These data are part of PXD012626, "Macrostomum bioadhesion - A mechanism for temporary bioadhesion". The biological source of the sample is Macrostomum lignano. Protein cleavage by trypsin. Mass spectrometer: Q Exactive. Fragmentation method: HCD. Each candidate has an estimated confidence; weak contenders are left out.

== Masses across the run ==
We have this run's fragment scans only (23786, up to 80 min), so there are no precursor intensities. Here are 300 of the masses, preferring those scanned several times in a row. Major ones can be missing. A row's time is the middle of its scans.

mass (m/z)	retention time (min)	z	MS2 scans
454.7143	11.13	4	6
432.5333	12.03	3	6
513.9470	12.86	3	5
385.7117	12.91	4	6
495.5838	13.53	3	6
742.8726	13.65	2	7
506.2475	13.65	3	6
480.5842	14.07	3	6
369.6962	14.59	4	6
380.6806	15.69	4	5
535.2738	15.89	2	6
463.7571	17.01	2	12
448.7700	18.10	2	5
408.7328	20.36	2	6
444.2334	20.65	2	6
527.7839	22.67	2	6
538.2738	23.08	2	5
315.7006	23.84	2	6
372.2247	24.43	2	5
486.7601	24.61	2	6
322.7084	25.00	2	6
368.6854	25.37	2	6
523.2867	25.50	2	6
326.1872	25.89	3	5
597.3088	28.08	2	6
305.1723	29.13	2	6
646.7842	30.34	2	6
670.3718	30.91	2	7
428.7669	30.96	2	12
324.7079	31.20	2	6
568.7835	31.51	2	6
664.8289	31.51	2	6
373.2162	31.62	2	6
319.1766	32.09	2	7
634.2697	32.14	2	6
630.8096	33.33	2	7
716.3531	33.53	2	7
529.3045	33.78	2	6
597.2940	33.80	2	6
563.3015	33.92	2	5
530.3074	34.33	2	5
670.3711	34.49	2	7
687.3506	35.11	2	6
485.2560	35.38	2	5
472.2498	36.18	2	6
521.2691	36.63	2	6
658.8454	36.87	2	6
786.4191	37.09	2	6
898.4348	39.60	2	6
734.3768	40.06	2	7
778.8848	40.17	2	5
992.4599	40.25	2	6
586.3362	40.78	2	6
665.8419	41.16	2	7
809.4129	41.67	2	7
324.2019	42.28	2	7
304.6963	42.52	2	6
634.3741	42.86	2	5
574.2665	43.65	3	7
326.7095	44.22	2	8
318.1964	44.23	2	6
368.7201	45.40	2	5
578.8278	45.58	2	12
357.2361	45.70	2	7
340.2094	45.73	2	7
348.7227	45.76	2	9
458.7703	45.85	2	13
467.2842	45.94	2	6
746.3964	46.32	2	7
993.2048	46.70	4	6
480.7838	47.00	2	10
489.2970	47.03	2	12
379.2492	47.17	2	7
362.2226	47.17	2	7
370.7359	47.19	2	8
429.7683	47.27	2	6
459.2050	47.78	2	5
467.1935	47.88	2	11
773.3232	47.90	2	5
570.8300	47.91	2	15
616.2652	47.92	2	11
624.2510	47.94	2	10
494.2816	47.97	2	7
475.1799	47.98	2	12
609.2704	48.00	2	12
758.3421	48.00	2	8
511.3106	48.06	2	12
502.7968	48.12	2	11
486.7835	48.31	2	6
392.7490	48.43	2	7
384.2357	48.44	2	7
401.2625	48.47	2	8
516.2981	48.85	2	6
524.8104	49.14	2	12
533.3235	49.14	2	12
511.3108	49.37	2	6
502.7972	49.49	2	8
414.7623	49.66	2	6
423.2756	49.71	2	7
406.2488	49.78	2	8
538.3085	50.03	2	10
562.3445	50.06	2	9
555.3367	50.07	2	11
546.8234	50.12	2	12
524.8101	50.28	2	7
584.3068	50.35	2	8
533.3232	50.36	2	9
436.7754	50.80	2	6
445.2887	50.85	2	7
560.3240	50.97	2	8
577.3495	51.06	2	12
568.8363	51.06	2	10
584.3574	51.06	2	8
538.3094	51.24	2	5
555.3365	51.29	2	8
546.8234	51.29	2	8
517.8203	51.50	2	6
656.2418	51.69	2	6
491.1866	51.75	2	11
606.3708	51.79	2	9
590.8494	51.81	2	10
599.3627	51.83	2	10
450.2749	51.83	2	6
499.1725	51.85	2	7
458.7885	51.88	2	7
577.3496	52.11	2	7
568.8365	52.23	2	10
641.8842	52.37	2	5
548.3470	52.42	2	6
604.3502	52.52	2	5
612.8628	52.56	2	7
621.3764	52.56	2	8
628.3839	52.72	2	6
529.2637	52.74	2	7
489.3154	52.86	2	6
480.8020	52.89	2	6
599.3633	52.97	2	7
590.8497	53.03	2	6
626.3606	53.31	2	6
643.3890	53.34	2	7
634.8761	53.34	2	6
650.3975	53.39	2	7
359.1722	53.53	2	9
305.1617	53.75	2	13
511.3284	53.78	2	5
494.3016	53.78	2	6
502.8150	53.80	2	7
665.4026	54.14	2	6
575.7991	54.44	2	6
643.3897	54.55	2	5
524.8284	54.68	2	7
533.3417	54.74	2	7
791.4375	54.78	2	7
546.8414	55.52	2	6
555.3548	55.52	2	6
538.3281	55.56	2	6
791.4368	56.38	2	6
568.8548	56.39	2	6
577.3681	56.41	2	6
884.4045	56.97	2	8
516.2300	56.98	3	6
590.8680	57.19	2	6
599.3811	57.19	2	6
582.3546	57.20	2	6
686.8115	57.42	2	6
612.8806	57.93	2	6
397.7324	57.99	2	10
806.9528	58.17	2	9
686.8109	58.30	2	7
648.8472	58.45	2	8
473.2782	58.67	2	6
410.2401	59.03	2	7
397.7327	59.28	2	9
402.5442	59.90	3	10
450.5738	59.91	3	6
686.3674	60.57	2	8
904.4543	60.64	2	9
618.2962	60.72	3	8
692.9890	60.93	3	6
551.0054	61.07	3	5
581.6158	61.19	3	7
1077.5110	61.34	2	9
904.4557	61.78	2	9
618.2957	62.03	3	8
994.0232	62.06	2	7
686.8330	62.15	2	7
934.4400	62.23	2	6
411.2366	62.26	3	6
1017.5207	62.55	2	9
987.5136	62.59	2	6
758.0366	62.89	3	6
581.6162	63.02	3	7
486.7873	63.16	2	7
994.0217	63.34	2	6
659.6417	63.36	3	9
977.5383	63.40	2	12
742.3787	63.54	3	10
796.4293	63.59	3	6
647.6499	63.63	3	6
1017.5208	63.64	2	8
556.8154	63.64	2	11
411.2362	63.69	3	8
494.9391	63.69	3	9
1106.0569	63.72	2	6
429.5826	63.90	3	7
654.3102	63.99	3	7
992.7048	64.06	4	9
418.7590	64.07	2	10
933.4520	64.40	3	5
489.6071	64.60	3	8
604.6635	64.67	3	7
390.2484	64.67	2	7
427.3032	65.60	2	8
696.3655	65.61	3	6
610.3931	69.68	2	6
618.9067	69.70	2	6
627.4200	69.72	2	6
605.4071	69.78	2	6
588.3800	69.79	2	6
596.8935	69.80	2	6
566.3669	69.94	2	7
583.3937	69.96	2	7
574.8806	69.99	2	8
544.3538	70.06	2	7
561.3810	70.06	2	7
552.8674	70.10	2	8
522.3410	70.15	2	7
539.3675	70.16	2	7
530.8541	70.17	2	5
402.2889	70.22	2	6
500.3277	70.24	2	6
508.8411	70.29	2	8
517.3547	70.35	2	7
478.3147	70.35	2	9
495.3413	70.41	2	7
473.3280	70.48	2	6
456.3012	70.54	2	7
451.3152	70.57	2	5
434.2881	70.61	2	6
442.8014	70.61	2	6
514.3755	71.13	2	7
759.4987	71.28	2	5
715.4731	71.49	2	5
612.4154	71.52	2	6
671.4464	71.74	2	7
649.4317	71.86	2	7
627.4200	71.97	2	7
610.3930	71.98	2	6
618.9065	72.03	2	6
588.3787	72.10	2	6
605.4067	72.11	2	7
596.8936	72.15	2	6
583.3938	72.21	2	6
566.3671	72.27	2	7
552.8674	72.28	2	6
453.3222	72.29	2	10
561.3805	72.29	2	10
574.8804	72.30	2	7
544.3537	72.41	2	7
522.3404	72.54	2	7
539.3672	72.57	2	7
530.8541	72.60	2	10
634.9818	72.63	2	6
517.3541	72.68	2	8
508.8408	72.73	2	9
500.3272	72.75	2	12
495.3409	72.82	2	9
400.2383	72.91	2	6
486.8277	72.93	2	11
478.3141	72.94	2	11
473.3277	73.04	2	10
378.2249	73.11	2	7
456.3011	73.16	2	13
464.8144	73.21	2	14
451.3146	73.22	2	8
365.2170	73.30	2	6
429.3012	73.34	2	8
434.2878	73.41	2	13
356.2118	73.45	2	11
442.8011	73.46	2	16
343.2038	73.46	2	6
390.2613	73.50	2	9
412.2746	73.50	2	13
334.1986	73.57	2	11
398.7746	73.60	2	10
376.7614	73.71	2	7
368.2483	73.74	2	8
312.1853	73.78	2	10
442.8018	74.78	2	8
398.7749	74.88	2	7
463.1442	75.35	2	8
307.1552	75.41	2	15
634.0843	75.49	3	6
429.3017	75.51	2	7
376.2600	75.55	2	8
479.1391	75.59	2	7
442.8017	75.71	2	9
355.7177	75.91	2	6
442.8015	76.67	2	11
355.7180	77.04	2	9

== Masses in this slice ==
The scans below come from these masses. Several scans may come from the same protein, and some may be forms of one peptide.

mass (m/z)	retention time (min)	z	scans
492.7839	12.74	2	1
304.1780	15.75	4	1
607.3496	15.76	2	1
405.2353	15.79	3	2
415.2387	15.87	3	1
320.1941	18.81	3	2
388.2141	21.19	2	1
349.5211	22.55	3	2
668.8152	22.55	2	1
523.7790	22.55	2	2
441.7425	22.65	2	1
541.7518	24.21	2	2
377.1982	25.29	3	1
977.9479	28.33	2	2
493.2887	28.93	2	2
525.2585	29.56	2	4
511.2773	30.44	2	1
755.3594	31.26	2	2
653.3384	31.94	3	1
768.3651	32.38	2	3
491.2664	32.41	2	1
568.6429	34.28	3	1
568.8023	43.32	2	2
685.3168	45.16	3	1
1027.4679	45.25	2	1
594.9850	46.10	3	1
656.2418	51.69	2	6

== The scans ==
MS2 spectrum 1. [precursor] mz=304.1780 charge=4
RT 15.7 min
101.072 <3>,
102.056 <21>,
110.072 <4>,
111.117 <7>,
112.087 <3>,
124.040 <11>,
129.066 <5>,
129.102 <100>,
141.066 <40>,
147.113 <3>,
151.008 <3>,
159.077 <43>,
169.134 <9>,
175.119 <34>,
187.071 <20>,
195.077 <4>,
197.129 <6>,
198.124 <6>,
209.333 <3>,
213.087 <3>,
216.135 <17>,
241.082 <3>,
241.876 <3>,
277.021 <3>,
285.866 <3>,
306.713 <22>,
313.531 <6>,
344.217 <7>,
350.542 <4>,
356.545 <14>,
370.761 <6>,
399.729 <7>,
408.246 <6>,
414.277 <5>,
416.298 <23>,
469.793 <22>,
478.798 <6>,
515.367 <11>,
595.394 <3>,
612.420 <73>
Peptide call: AGEESKPVLKR, confident
Interpreted peaks:
mz,ion
175.119,y1
416.298,y3
515.367,y4
612.420,y5
306.713,y5^2
370.761,y6^2
414.277,y7^2
478.798,y8^2
129.066,b2
595.394,y5-17
469.793,y8-18^2
101.072,a2
102.056,Imm-E
112.087,Imm-R-17

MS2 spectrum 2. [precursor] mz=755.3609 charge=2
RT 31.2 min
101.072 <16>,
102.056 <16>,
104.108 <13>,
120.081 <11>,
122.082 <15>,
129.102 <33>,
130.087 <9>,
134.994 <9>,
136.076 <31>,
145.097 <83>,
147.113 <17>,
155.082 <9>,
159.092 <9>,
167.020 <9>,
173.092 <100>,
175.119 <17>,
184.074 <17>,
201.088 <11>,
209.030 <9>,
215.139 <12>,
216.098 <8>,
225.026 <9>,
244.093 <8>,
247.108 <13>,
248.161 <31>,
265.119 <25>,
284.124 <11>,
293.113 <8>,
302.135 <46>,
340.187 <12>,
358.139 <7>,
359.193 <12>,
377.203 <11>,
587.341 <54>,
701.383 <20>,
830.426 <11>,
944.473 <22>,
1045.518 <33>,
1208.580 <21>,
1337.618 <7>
Peptide call: TAEYTNENPLETK, confident
Interpreted peaks:
mz,ion
147.113,y1
248.161,y2
377.203,y3
587.341,y5
701.383,y6
830.426,y7
944.473,y8
1045.518,y9
1208.580,y10
1337.618,y11
173.092,b2
302.135,b3
129.102,y1-18
130.087,y1-17
359.193,y3-18
155.082,b2-18
284.124,b3-18
145.097,a2
201.088,internal-AE
216.098,internal-TN
244.093,internal-NE
247.108,internal-YT-18
265.119,internal-YT
293.113,internal-EY
340.187,internal-PLE
358.139,internal-NEN
102.056,Imm-E
136.076,Imm-Y

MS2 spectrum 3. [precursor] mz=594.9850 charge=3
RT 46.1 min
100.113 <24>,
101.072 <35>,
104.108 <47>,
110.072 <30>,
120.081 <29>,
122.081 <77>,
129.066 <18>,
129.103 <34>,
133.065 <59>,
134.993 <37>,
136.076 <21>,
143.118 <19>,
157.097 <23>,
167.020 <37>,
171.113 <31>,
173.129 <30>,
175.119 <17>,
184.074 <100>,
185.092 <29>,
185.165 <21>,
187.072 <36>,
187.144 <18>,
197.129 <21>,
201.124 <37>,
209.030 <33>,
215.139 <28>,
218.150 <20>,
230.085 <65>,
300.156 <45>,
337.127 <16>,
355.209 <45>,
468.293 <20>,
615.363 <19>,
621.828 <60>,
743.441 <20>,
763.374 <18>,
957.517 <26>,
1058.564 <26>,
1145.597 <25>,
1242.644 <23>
Peptide call: GALGELPSTGGDLFIHAK, confident
Interpreted peaks:
mz,ion
218.150,y2
355.209,y3
468.293,y4
615.363,y5
957.517,y9
1058.564,y10
1145.597,y11
1242.644,y12
621.828,y12^2
129.066,b2
129.103,y1-18
201.124,y2-17
101.072,a2
300.156,internal-LGE
110.072,Imm-H
120.081,Imm-F

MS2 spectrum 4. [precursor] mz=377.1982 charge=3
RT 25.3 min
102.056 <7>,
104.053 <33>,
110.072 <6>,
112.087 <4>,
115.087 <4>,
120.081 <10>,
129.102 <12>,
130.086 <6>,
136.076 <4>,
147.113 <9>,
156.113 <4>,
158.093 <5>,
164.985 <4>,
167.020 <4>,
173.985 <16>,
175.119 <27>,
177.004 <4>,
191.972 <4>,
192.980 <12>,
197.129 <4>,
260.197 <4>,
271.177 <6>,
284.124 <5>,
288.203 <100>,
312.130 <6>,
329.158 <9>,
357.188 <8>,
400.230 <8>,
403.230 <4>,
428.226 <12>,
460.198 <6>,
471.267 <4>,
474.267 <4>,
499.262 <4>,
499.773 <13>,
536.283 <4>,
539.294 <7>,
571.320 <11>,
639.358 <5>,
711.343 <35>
Peptide call: MGDRVPADIR, confident
Interpreted peaks:
mz,ion
175.119,y1
288.203,y2
403.230,y3
474.267,y4
571.320,y5
471.267,y8^2
499.773,y9^2
460.198,b4
158.093,y1-17
271.177,y2-17
197.129,internal-VP
284.124,internal-PAD
329.158,internal-GDR
428.226,internal-GDRV
104.053,Imm-M
112.087,Imm-R-17

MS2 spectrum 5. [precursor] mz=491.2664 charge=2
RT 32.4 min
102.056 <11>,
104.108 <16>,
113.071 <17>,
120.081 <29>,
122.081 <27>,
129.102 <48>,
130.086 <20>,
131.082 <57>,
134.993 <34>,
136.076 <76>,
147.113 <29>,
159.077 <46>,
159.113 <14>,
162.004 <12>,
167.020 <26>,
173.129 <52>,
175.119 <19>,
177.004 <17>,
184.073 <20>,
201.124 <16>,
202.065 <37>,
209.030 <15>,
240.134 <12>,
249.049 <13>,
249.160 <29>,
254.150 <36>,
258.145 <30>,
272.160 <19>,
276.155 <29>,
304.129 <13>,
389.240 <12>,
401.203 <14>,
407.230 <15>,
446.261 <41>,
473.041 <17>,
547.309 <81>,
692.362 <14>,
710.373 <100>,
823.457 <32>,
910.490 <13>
Peptide call: ASLYTGLEK, confident
Interpreted peaks:
mz,ion
147.113,y1
276.155,y2
389.240,y3
446.261,y4
547.309,y5
710.373,y6
823.457,y7
910.490,y8
159.077,b2
272.160,b3
129.102,y1-18
130.086,y1-17
258.145,y2-18
692.362,y6-18
254.150,b3-18
131.082,a2
173.129,internal-SL-28
201.124,internal-SL
401.203,internal-TGLE
102.056,Imm-E
136.076,Imm-Y

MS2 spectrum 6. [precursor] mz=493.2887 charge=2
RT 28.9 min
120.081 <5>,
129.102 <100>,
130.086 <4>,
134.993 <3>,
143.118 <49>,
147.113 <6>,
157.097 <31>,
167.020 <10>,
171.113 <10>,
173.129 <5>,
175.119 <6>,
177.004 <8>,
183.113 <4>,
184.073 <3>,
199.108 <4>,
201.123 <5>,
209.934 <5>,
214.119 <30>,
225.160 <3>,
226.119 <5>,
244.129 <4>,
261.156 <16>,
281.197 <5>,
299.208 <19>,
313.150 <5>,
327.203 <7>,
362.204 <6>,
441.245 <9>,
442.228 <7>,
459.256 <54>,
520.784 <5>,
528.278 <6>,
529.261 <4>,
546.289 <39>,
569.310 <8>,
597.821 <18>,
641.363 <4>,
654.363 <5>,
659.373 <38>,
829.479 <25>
Peptide call: GVGIISPTNK, confident
Interpreted peaks:
mz,ion
147.113,y1
261.156,y2
362.204,y3
459.256,y4
546.289,y5
659.373,y6
829.479,y8
157.097,b2
214.119,b3
327.203,b4
130.086,y1-17
244.129,y2-17
441.245,y4-18
442.228,y4-17
528.278,y5-18
529.261,y5-17
641.363,y6-18
129.102,a2
299.208,a4
143.118,internal-GI-28
171.113,internal-GI
173.129,internal-IS-28
183.113,internal-IS-18
199.108,internal-PT
201.123,internal-IS
313.150,internal-PTN

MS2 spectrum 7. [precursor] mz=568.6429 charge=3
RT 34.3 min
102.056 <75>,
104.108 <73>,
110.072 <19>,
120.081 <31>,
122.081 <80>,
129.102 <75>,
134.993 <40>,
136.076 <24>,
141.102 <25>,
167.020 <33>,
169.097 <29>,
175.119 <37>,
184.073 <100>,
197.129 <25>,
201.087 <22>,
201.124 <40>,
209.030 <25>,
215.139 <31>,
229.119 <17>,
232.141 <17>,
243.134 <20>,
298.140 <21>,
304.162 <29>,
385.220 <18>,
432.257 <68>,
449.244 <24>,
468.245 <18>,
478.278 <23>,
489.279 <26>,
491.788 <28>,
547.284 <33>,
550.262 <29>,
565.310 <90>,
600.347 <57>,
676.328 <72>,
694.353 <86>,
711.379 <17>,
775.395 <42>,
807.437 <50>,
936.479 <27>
Peptide call: IRDSKPAELESFVGR, confident
Interpreted peaks:
mz,ion
175.119,y1
232.141,y2
478.278,y4
565.310,y5
694.353,y6
807.437,y7
936.479,y8
385.220,b3
600.347,b5
449.244,b8^2
298.140,internal-PAE
102.056,Imm-E
120.081,Imm-F

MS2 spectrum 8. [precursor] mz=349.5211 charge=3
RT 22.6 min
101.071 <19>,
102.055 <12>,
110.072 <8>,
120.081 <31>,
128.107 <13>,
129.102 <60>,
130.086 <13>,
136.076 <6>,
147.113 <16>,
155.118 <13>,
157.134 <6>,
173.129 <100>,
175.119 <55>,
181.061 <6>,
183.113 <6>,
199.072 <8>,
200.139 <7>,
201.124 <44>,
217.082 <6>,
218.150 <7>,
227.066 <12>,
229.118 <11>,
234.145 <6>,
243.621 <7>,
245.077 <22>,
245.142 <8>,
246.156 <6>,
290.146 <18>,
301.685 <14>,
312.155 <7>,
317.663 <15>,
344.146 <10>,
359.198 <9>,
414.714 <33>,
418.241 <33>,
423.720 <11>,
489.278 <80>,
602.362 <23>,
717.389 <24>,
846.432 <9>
Peptide call: TVEDIAKDR, confident
Interpreted peaks:
mz,ion
175.119,y1
290.146,y2
418.241,y3
489.278,y4
245.142,y4^2
602.362,y5
301.685,y5^2
717.389,y6
359.198,y6^2
846.432,y7
423.720,y7^2
201.124,b2
414.714,y7-18^2
183.113,b2-18
312.155,b3-18
173.129,a2
200.139,internal-AK
217.082,internal-ED-28
227.066,internal-ED-18
229.118,internal-VE
245.077,internal-ED
344.146,internal-VED
102.055,Imm-E

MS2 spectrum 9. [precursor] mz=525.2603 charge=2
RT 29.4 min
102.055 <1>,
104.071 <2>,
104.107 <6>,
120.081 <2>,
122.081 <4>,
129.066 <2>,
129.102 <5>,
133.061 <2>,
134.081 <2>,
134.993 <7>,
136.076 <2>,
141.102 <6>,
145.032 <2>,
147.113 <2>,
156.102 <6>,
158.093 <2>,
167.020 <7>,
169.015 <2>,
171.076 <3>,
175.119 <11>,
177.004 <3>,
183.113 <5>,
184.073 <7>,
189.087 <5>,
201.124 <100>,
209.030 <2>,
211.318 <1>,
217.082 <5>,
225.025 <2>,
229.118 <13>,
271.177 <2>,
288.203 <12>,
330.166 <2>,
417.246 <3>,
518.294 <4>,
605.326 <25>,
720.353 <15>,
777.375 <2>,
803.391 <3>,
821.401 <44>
Peptide call: DITDSTELR, confident
Interpreted peaks:
mz,ion
175.119,y1
288.203,y2
417.246,y3
518.294,y4
605.326,y5
720.353,y6
821.401,y7
229.118,b2
330.166,b3
158.093,y1-17
271.177,y2-17
803.391,y7-18
201.124,a2
171.076,internal-ST-18
189.087,internal-ST
217.082,internal-TD
102.055,Imm-E

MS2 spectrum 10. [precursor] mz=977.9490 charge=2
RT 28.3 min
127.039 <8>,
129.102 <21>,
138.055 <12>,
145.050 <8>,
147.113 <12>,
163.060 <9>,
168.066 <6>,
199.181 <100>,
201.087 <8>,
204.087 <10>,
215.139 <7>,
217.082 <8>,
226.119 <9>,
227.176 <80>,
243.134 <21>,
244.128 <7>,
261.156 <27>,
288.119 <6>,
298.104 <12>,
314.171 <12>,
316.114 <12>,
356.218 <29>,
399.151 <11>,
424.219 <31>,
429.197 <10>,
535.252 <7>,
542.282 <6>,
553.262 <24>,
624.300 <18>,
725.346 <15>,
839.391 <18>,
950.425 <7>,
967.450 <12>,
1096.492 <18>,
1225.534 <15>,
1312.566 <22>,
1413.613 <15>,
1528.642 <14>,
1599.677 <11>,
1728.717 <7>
Peptide call: ILEADTSEEQNTAEYNK, confident
Interpreted peaks:
mz,ion
147.113,y1
261.156,y2
424.219,y3
553.262,y4
624.300,y5
725.346,y6
839.391,y7
967.450,y8
1096.492,y9
1225.534,y10
1312.566,y11
1413.613,y12
1528.642,y13
1599.677,y14
1728.717,y15
227.176,b2
356.218,b3
542.282,b5
129.102,y1-18
244.128,y2-17
535.252,y4-18
950.425,y8-17
199.181,a2
201.087,internal-EA
215.139,internal-LE-28
217.082,internal-DT
243.134,internal-LE
288.119,internal-ADT
298.104,internal-EAD-18
314.171,internal-LEA
316.114,internal-EAD
429.197,internal-LEAD

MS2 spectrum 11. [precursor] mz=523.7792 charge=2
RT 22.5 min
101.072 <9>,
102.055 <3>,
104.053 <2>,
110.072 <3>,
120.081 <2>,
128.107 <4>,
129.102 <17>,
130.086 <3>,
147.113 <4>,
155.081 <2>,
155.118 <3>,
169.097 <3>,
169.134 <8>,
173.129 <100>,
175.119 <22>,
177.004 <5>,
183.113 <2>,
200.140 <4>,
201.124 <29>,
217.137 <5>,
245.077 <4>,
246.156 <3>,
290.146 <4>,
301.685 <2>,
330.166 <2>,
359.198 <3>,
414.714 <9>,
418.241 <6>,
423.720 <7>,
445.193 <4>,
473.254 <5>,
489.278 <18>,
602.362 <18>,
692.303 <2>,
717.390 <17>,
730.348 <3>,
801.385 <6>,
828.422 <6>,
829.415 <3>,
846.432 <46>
The same neutral mass as scan 8, in a different charge state and at about the same time. The peaks in common include that scan's y3, y4, y5, y5^2, y6, y6^2, y7 and y7^2.
Peptide call: TVEDIAKDR, confident
Interpreted peaks:
mz,ion
175.119,y1
290.146,y2
418.241,y3
489.278,y4
602.362,y5
301.685,y5^2
717.390,y6
359.198,y6^2
846.432,y7
423.720,y7^2
473.254,y8^2
201.124,b2
330.166,b3
445.193,b4
828.422,y7-18
414.714,y7-18^2
183.113,b2-18
173.129,a2
200.140,internal-AK
245.077,internal-ED
102.055,Imm-E

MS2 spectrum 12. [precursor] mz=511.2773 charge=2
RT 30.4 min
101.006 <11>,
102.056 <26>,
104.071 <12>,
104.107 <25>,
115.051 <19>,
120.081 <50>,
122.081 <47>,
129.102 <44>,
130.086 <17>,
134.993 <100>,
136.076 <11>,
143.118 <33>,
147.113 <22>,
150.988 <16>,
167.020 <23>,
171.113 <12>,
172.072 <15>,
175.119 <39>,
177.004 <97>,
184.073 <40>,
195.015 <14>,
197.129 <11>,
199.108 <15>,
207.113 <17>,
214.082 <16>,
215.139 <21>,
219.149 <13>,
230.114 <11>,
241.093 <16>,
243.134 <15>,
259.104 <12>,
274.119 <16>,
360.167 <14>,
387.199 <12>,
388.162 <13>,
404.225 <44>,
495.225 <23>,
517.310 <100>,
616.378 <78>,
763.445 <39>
Peptide call: GGGSFVITQR, confident
Interpreted peaks:
mz,ion
175.119,y1
404.225,y3
517.310,y4
616.378,y5
763.445,y6
115.051,b2
172.072,b3
259.104,b4
387.199,y3-17
241.093,b4-18
388.162,b5-18
120.081,Imm-F

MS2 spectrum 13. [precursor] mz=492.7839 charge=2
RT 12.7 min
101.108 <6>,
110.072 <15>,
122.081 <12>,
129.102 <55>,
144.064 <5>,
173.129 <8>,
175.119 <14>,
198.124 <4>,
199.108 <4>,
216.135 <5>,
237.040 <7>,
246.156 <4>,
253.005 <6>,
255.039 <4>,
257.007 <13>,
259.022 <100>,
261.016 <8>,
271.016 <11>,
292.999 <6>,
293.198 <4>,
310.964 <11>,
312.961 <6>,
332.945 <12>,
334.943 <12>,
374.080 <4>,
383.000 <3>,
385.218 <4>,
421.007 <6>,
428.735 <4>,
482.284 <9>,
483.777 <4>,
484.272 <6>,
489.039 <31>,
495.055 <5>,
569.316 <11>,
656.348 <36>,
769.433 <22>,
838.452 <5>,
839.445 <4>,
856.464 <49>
Peptide call: KSISSHVAR, confident
Interpreted peaks:
mz,ion
175.119,y1
246.156,y2
482.284,y4
569.316,y5
656.348,y6
769.433,y7
385.218,y7^2
856.464,y8
428.735,y8^2
216.135,b2
838.452,y8-18
839.445,y8-17
198.124,b2-18
199.108,b2-17
101.108,a1
483.777,precursor-18^2
484.272,precursor-17^2
110.072,Imm-H

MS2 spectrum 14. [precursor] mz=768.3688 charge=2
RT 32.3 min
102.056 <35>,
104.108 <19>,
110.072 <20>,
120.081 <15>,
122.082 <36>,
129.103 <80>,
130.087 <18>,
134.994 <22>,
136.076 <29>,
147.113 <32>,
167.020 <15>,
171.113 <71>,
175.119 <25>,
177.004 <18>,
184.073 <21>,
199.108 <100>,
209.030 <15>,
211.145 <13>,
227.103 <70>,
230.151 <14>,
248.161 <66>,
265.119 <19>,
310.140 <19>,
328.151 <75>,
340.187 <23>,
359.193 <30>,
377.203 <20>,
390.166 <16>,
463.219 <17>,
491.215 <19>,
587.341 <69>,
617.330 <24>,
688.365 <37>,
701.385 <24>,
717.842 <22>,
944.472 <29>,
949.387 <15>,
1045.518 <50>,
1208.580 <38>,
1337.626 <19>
Peptide call: TPEYTNENPLETK, confident
Interpreted peaks:
mz,ion
147.113,y1
248.161,y2
377.203,y3
587.341,y5
701.385,y6
944.472,y8
1045.518,y9
1208.580,y10
1337.626,y11
717.842,y12^2
199.108,b2
328.151,b3
491.215,b4
949.387,b8
129.103,y1-18
130.087,y1-17
230.151,y2-18
359.193,y3-18
310.140,b3-18
171.113,a2
463.219,a4
211.145,internal-PL
227.103,internal-PE
265.119,internal-YT
340.187,internal-PLE
390.166,internal-PEY
102.056,Imm-E
136.076,Imm-Y

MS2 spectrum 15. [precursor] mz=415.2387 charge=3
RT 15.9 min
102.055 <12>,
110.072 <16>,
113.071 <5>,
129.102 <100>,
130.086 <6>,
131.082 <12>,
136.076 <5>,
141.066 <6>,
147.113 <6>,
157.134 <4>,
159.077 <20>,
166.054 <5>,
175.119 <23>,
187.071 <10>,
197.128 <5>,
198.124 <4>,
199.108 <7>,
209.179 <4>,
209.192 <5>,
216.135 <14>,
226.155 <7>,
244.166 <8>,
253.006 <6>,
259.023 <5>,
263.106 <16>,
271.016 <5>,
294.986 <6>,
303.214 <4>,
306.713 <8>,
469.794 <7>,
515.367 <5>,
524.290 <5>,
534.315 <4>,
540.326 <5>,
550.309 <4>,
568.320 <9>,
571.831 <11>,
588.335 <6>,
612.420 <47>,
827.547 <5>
Peptide call: TGEESKPVLKR, confident
Interpreted peaks:
mz,ion
175.119,y1
303.214,y2
515.367,y4
612.420,y5
306.713,y5^2
827.547,y7
571.831,y10^2
159.077,b2
469.794,y8-18^2
534.315,y9-18^2
141.066,b2-18
131.082,a2
102.055,Imm-E

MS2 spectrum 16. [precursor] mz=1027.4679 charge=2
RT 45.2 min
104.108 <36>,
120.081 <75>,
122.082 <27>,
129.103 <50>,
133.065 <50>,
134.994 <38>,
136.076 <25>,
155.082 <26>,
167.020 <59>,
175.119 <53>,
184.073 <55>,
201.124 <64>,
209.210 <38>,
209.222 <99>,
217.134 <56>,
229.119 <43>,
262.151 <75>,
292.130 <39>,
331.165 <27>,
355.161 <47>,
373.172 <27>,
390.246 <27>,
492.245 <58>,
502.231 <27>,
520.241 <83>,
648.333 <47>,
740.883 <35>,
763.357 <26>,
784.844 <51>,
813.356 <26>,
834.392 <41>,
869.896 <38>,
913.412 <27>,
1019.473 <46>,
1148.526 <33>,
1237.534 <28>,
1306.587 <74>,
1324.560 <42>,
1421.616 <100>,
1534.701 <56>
Peptide call: DLSGFIDGTENAADEESRK, confident
Interpreted peaks:
mz,ion
390.246,y3
648.333,y5
763.357,y6
834.392,y7
1019.473,y9
1148.526,y10
1306.587,y12
1421.616,y13
1534.701,y14
869.896,y16^2
913.412,y17^2
229.119,b2
373.172,b4
520.241,b5
129.103,y1-18
355.161,b4-18
502.231,b5-18
201.124,a2
492.245,a5
292.130,internal-SGF
120.081,Imm-F

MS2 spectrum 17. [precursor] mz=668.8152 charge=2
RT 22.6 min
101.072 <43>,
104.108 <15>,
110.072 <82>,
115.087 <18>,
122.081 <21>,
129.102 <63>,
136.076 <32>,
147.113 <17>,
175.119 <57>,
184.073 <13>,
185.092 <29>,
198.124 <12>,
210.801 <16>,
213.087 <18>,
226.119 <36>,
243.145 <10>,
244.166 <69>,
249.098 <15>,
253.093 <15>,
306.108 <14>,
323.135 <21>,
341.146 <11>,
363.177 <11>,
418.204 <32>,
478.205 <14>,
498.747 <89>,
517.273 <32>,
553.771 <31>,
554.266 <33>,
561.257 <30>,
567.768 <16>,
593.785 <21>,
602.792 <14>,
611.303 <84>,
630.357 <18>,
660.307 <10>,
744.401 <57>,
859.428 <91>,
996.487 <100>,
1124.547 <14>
Peptide call: DPQHDNLVNER, confident
Interpreted peaks:
mz,ion
175.119,y1
418.204,y3
517.273,y4
630.357,y5
744.401,y6
859.428,y7
996.487,y8
498.747,y8^2
1124.547,y9
611.303,y10^2
213.087,b2
341.146,b3
478.205,b4
553.771,y9-18^2
554.266,y9-17^2
602.792,y10-17^2
323.135,b3-18
185.092,a2
660.307,precursor-17^2
198.124,internal-PQ-28
226.119,internal-PQ
253.093,internal-HD
363.177,internal-PQH
101.072,Imm-Q
110.072,Imm-H

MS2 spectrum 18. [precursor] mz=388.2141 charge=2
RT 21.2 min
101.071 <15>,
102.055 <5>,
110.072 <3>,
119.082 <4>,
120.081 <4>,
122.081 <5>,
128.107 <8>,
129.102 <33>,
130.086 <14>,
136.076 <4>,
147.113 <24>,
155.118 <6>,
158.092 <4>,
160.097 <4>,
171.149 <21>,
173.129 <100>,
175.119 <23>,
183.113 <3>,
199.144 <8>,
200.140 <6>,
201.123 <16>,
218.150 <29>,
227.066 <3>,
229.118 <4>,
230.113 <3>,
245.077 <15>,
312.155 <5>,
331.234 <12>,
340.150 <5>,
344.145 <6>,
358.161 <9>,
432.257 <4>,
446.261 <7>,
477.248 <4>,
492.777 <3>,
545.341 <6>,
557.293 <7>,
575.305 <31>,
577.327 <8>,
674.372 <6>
Relative to scan 8, the neutral mass is about 271.13 Da lighter. The peaks in common include scan 8's b2. Moved by the same mass: scan 8's y3 to 147.113 (y1 here), y4 to 218.150 (y2 here), y5 to 331.234 (y3 here), y6 to 446.261 (y4 here), y7 to 575.305 (y5 here).
Peptide call: TVEDIAK, confident
Interpreted peaks:
mz,ion
147.113,y1
218.150,y2
331.234,y3
446.261,y4
575.305,y5
674.372,y6
201.123,b2
129.102,y1-18
130.086,y1-17
200.140,y2-18
557.293,y5-18
183.113,b2-18
312.155,b3-18
173.129,a2
227.066,internal-ED-18
229.118,internal-VE
245.077,internal-ED
340.150,internal-EDI-18
344.145,internal-VED
358.161,internal-EDI
102.055,Imm-E

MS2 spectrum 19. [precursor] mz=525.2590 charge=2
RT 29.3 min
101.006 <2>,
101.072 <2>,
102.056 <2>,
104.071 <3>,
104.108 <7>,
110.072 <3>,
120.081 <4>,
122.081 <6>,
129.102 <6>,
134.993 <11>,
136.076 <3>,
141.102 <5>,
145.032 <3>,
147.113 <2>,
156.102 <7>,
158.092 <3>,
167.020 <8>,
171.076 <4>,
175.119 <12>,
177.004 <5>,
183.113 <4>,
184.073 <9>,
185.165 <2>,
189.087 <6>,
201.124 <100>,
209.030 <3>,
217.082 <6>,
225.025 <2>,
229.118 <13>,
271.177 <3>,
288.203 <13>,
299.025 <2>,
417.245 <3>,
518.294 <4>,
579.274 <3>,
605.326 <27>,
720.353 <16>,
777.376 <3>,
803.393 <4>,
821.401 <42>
Same precursor as scan 9 and at about the same time. Recurring here: that scan's b2, y1, y2, y3, y4, y5, y6 and y7.
Peptide call: DITDSTELR, confident
Interpreted peaks:
mz,ion
175.119,y1
288.203,y2
417.245,y3
518.294,y4
605.326,y5
720.353,y6
821.401,y7
229.118,b2
158.092,y1-17
271.177,y2-17
803.393,y7-18
201.124,a2
171.076,internal-ST-18
189.087,internal-ST
217.082,internal-TD
102.056,Imm-E

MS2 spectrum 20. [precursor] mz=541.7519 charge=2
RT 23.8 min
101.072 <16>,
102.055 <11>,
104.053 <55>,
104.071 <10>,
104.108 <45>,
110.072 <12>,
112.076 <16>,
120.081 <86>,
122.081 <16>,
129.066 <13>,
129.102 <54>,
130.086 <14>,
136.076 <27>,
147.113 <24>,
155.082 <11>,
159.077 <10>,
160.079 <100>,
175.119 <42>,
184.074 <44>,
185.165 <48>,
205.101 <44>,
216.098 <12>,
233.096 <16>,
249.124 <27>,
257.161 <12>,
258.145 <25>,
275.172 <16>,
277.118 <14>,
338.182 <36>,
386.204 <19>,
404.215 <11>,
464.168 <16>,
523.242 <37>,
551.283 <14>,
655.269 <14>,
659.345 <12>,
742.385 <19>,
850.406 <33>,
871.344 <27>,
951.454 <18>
Peptide call: MTGGNAFEQK, confident
Interpreted peaks:
mz,ion
147.113,y1
275.172,y2
404.215,y3
551.283,y4
850.406,y8
951.454,y9
233.096,b2
129.102,y1-18
130.086,y1-17
257.161,y2-18
258.145,y2-17
386.204,y3-18
205.101,a2
216.098,internal-TGG
101.072,Imm-Q
102.055,Imm-E
104.053,Imm-M
120.081,Imm-F

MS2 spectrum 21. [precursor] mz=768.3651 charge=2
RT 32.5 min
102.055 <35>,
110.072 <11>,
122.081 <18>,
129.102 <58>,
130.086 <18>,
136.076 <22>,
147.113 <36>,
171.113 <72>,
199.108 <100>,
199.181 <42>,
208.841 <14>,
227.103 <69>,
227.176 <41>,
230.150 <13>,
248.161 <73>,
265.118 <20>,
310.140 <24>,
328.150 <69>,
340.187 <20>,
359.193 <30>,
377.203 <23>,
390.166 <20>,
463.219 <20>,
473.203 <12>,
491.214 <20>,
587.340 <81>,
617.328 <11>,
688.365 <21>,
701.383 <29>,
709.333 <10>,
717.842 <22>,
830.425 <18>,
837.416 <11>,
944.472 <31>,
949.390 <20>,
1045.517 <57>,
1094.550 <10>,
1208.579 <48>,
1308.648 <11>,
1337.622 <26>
The same precursor as scan 14 and at about the same time. Shared peaks include that scan's y3, y5, y6, y8, y9, y10, y11 and y12^2.
Peptide call: TPEYTNENPLETK, confident
Interpreted peaks:
mz,ion
147.113,y1
248.161,y2
377.203,y3
587.340,y5
701.383,y6
830.425,y7
944.472,y8
1045.517,y9
1208.579,y10
1337.622,y11
717.842,y12^2
199.108,b2
328.150,b3
491.214,b4
949.390,b8
129.102,y1-18
130.086,y1-17
230.150,y2-18
359.193,y3-18
709.333,y12-17^2
310.140,b3-18
473.203,b4-18
171.113,a2
463.219,a4
227.103,internal-PE
265.118,internal-YT
340.187,internal-PLE
390.166,internal-PEY
102.055,Imm-E
136.076,Imm-Y

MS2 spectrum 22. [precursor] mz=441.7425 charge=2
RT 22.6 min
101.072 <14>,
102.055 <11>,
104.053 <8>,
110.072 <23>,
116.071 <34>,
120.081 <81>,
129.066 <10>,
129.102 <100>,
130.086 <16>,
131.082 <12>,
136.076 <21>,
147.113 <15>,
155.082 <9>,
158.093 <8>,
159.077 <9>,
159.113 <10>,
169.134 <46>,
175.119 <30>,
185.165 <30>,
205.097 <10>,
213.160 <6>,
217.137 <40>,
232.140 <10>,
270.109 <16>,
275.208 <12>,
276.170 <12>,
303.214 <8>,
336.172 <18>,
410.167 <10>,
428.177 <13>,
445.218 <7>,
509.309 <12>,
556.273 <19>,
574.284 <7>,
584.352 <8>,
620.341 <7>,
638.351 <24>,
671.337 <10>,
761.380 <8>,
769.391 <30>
Peptide call: IMESFKK, confident
Interpreted peaks:
mz,ion
147.113,y1
275.208,y2
509.309,y4
638.351,y5
769.391,y6
129.102,y1-18
130.086,y1-17
620.341,y5-18
217.137,a2
102.055,Imm-E
104.053,Imm-M
120.081,Imm-F

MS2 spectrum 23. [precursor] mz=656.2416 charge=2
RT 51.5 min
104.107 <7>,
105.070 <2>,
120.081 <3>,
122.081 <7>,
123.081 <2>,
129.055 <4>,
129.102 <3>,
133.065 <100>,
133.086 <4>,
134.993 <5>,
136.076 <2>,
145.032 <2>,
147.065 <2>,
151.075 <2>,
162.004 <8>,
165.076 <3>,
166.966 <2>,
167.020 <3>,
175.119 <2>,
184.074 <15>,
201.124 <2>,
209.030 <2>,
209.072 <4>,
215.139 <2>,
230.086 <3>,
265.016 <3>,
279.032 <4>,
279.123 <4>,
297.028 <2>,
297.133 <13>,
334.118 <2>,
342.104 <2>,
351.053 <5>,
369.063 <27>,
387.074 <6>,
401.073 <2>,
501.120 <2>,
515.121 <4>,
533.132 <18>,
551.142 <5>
Peptide call: no reliable match

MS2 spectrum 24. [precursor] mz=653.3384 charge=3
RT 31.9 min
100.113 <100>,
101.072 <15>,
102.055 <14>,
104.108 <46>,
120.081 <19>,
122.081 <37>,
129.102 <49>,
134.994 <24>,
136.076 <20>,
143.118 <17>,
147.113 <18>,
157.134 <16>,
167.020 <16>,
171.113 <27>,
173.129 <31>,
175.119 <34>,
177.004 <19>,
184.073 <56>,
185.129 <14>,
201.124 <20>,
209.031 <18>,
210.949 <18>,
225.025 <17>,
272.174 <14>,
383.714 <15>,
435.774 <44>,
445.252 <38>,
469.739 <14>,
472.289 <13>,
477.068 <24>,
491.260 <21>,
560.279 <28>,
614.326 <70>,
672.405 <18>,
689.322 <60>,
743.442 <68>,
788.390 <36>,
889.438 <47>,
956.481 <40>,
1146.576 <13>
Peptide call: RLETNPTSGLTVEDAAQR, confident
Interpreted peaks:
mz,ion
175.119,y1
445.252,y4
560.279,y5
689.322,y6
788.390,y7
889.438,y8
1146.576,y11
614.326,b5
956.481,b9
469.739,b9-18^2
101.072,Imm-Q
102.055,Imm-E

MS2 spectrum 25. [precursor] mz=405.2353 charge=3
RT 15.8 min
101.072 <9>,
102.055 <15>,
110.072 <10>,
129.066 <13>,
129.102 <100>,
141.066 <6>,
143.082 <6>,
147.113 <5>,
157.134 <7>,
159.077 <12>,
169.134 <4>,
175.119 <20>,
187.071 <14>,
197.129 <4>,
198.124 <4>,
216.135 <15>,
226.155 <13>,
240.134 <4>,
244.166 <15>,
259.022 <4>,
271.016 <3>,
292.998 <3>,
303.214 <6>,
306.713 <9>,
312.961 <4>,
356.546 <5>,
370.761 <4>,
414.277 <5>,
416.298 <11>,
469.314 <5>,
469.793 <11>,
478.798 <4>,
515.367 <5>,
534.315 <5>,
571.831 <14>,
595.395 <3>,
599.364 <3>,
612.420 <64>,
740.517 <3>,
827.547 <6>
The same neutral mass as scan 1, at another charge and at about the same time. Recurring here: that scan's y1, y3, y4, y5, y5^2, y6^2, y7^2 and y8^2.
Peptide call: AGEESKPVLKR, confident
Interpreted peaks:
mz,ion
175.119,y1
303.214,y2
416.298,y3
515.367,y4
612.420,y5
306.713,y5^2
740.517,y6
370.761,y6^2
827.547,y7
414.277,y7^2
478.798,y8^2
571.831,y10^2
129.066,b2
595.395,y5-17
469.793,y8-18^2
534.315,y9-18^2
101.072,a2
159.077,internal-GE-28
169.134,internal-PV-28
187.071,internal-GE
197.129,internal-PV
198.124,internal-SK-18
216.135,internal-SK
226.155,internal-KP
102.055,Imm-E

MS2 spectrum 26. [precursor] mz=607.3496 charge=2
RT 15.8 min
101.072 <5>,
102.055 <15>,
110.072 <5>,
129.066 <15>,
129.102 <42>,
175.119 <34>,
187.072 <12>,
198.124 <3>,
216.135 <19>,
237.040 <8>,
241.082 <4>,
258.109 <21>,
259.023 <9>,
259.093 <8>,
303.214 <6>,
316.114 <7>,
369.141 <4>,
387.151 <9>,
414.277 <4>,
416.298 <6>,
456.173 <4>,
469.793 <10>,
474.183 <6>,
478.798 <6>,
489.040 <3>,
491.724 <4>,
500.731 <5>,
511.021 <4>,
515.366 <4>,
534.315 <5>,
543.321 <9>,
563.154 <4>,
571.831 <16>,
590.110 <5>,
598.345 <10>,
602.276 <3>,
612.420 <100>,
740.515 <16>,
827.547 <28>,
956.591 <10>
The same neutral mass as scan 25, in a different charge state and at about the same time. The peaks in common include that scan's y3, y4, y5, y6, y7, y7^2, y8^2 and y10^2.
Peptide call: AGEESKPVLKR, confident
Interpreted peaks:
mz,ion
175.119,y1
303.214,y2
416.298,y3
515.366,y4
612.420,y5
740.515,y6
827.547,y7
414.277,y7^2
956.591,y8
478.798,y8^2
543.321,y9^2
571.831,y10^2
129.066,b2
258.109,b3
387.151,b4
474.183,b5
602.276,b6
469.793,y8-18^2
534.315,y9-18^2
369.141,b4-18
456.173,b5-18
101.072,a2
598.345,precursor-18^2
187.072,internal-GE
198.124,internal-SK-18
216.135,internal-SK
241.082,internal-EE-18
259.093,internal-EE
316.114,internal-GEE
102.055,Imm-E

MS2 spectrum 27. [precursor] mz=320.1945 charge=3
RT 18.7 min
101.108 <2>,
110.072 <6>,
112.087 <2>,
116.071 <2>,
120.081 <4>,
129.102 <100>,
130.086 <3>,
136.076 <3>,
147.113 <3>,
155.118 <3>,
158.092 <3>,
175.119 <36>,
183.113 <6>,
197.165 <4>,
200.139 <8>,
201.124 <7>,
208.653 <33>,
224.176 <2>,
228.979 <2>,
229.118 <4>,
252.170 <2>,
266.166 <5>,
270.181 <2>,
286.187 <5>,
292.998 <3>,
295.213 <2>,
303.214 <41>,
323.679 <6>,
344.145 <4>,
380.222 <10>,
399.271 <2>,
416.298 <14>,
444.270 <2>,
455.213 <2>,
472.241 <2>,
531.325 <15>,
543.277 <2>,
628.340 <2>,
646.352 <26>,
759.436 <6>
Peptide call: AKLDDLKR, confident
Interpreted peaks:
mz,ion
175.119,y1
303.214,y2
416.298,y3
208.653,y3^2
531.325,y4
266.166,y4^2
646.352,y5
323.679,y5^2
759.436,y6
380.222,y6^2
444.270,y7^2
200.139,b2
543.277,b5
158.092,y1-17
286.187,y2-17
399.271,y3-17
628.340,y5-18
183.113,b2-17
295.213,b3-18
201.124,internal-LD-28
229.118,internal-LD
344.145,internal-LDD
472.241,internal-KLDD
101.108,Imm-K
112.087,Imm-R-17

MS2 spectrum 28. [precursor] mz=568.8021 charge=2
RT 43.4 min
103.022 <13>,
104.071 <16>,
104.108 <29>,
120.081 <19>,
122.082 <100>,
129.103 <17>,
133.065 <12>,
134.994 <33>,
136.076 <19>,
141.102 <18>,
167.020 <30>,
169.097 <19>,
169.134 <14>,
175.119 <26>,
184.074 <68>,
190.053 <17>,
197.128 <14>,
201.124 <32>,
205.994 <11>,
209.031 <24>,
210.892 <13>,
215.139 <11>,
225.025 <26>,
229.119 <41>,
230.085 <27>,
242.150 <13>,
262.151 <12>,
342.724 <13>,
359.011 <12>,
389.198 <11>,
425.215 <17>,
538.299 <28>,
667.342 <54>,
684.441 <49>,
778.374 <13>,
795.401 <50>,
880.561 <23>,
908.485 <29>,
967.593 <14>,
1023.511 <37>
Peptide call: IDIQELYSR, confident
Interpreted peaks:
mz,ion
175.119,y1
262.151,y2
425.215,y3
538.299,y4
667.342,y5
795.401,y6
908.485,y7
1023.511,y8
229.119,b2
778.374,y6-17
389.198,y6-18^2
201.124,a2
136.076,Imm-Y

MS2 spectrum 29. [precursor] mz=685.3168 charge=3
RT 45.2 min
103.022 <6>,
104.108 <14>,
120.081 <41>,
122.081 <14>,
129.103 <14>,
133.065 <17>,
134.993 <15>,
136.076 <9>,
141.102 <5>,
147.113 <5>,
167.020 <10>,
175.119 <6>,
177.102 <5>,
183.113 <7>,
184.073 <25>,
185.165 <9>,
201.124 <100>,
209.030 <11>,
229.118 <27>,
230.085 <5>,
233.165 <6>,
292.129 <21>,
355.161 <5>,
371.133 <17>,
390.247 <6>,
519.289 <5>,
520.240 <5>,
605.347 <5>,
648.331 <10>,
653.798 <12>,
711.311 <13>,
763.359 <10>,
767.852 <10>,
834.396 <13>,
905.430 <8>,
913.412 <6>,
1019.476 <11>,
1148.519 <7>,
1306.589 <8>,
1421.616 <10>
Same neutral mass as scan 16, at another charge and at about the same time. Recurring here: scan 16's y5, y6, y7, y9, y10, y12, y13 and y17^2.
Peptide call: DLSGFIDGTENAADEESRK, confident
Interpreted peaks:
mz,ion
147.113,y1
390.247,y3
519.289,y4
648.331,y5
763.359,y6
834.396,y7
905.430,y8
1019.476,y9
1148.519,y10
1306.589,y12
653.798,y12^2
1421.616,y13
711.311,y13^2
767.852,y14^2
913.412,y17^2
229.118,b2
520.240,b5
129.103,y1-18
355.161,b4-18
201.124,a2
292.129,internal-SGF
120.081,Imm-F

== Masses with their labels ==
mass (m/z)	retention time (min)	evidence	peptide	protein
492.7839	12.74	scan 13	KSISSHVAR	Dyp-type peroxidase C-terminal domain-containing protein (A0A267FRU4)
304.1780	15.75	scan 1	AGEESKPVLKR	Cation_ATPase_N domain-containing protein (A0A1I8IUH4)
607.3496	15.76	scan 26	AGEESKPVLKR	Cation_ATPase_N domain-containing protein (A0A1I8IUH4)
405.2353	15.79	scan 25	AGEESKPVLKR	Cation_ATPase_N domain-containing protein (A0A1I8IUH4)
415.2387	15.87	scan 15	TGEESKPVLKR	a variant or close relative of Cation_ATPase_N domain-containing protein (A0A1I8IUH4)
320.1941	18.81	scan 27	AKLDDLKR	a variant or close relative of Cation_ATPase_N domain-containing protein (A0A1I8IUH4)
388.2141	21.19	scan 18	TVEDIAK	Cation_ATPase_N domain-containing protein (A0A1I8IUH4)
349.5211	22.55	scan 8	TVEDIAKDR	Cation_ATPase_N domain-containing protein (A0A1I8IUH4)
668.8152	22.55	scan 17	DPQHDNLVNER	Cation_ATPase_N domain-containing protein (A0A1I8IUH4)
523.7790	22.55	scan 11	TVEDIAKDR	Cation_ATPase_N domain-containing protein (A0A1I8IUH4)
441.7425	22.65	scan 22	IMESFKK	Cation_ATPase_N domain-containing protein (A0A1I8IUH4)
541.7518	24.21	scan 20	MTGGNAFEQK	Dyp-type peroxidase C-terminal domain-containing protein (A0A267FRU4)
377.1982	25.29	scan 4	MGDRVPADIR	a variant or close relative of Cation_ATPase_N domain-containing protein (A0A1I8IUH4)
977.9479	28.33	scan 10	ILEADTSEEQNTAEYNK	Cation_ATPase_N domain-containing protein (A0A1I8IUH4)
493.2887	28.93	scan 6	GVGIISPTNK	Cation_ATPase_N domain-containing protein (A0A1I8IUH4)
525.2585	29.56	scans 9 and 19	DITDSTELR	Dyp-type peroxidase C-terminal domain-containing protein (A0A267FRU4)
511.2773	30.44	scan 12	GGGSFVITQR	Dyp-type peroxidase C-terminal domain-containing protein (A0A267FRU4)
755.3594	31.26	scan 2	TAEYTNENPLETK	a variant or close relative of Cation_ATPase_N domain-containing protein (A0A1I8IUH4)
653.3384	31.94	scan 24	RLETNPTSGLTVEDAAQR	Cation_ATPase_N domain-containing protein (A0A1I8IUH4)
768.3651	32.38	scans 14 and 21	TPEYTNENPLETK	Cation_ATPase_N domain-containing protein (A0A1I8IUH4)
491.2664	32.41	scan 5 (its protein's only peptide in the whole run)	ASLYTGLEK	Coatomer subunit gamma (A0A1I8HQ01) (rests on one peptide)
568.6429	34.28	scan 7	IRDSKPAELESFVGR	Dyp-type peroxidase C-terminal domain-containing protein (A0A267FRU4)
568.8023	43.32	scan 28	IDIQELYSR	Cation_ATPase_N domain-containing protein (A0A1I8IUH4)
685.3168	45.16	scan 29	DLSGFIDGTENAADEESRK	Dyp-type peroxidase C-terminal domain-containing protein (A0A267FRU4)
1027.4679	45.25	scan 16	DLSGFIDGTENAADEESRK	Dyp-type peroxidase C-terminal domain-containing protein (A0A267FRU4)
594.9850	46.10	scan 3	GALGELPSTGGDLFIHAK	Dyp-type peroxidase C-terminal domain-containing protein (A0A267FRU4)
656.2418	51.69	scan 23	unassigned	-

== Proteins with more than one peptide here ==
- Scans 1, 2, 4, 6, 8, 10, 11, 14, 15, 17, 18, 21, 22, 24, 25, 26, 27 and 28: 14 peptides of Cation_ATPase_N domain-containing protein (A0A1I8IUH4) or of its close relatives.
- Scans 3, 7, 9, 12, 13, 16, 19, 20 and 29: 7 peptides of Dyp-type peroxidase C-terminal domain-containing protein (BOX15_Mlig007230g1, A0A267FRU4). These scans cover residues 167-184, 223-241, 248-257, 265-288 and 290-308 of its 384 residues.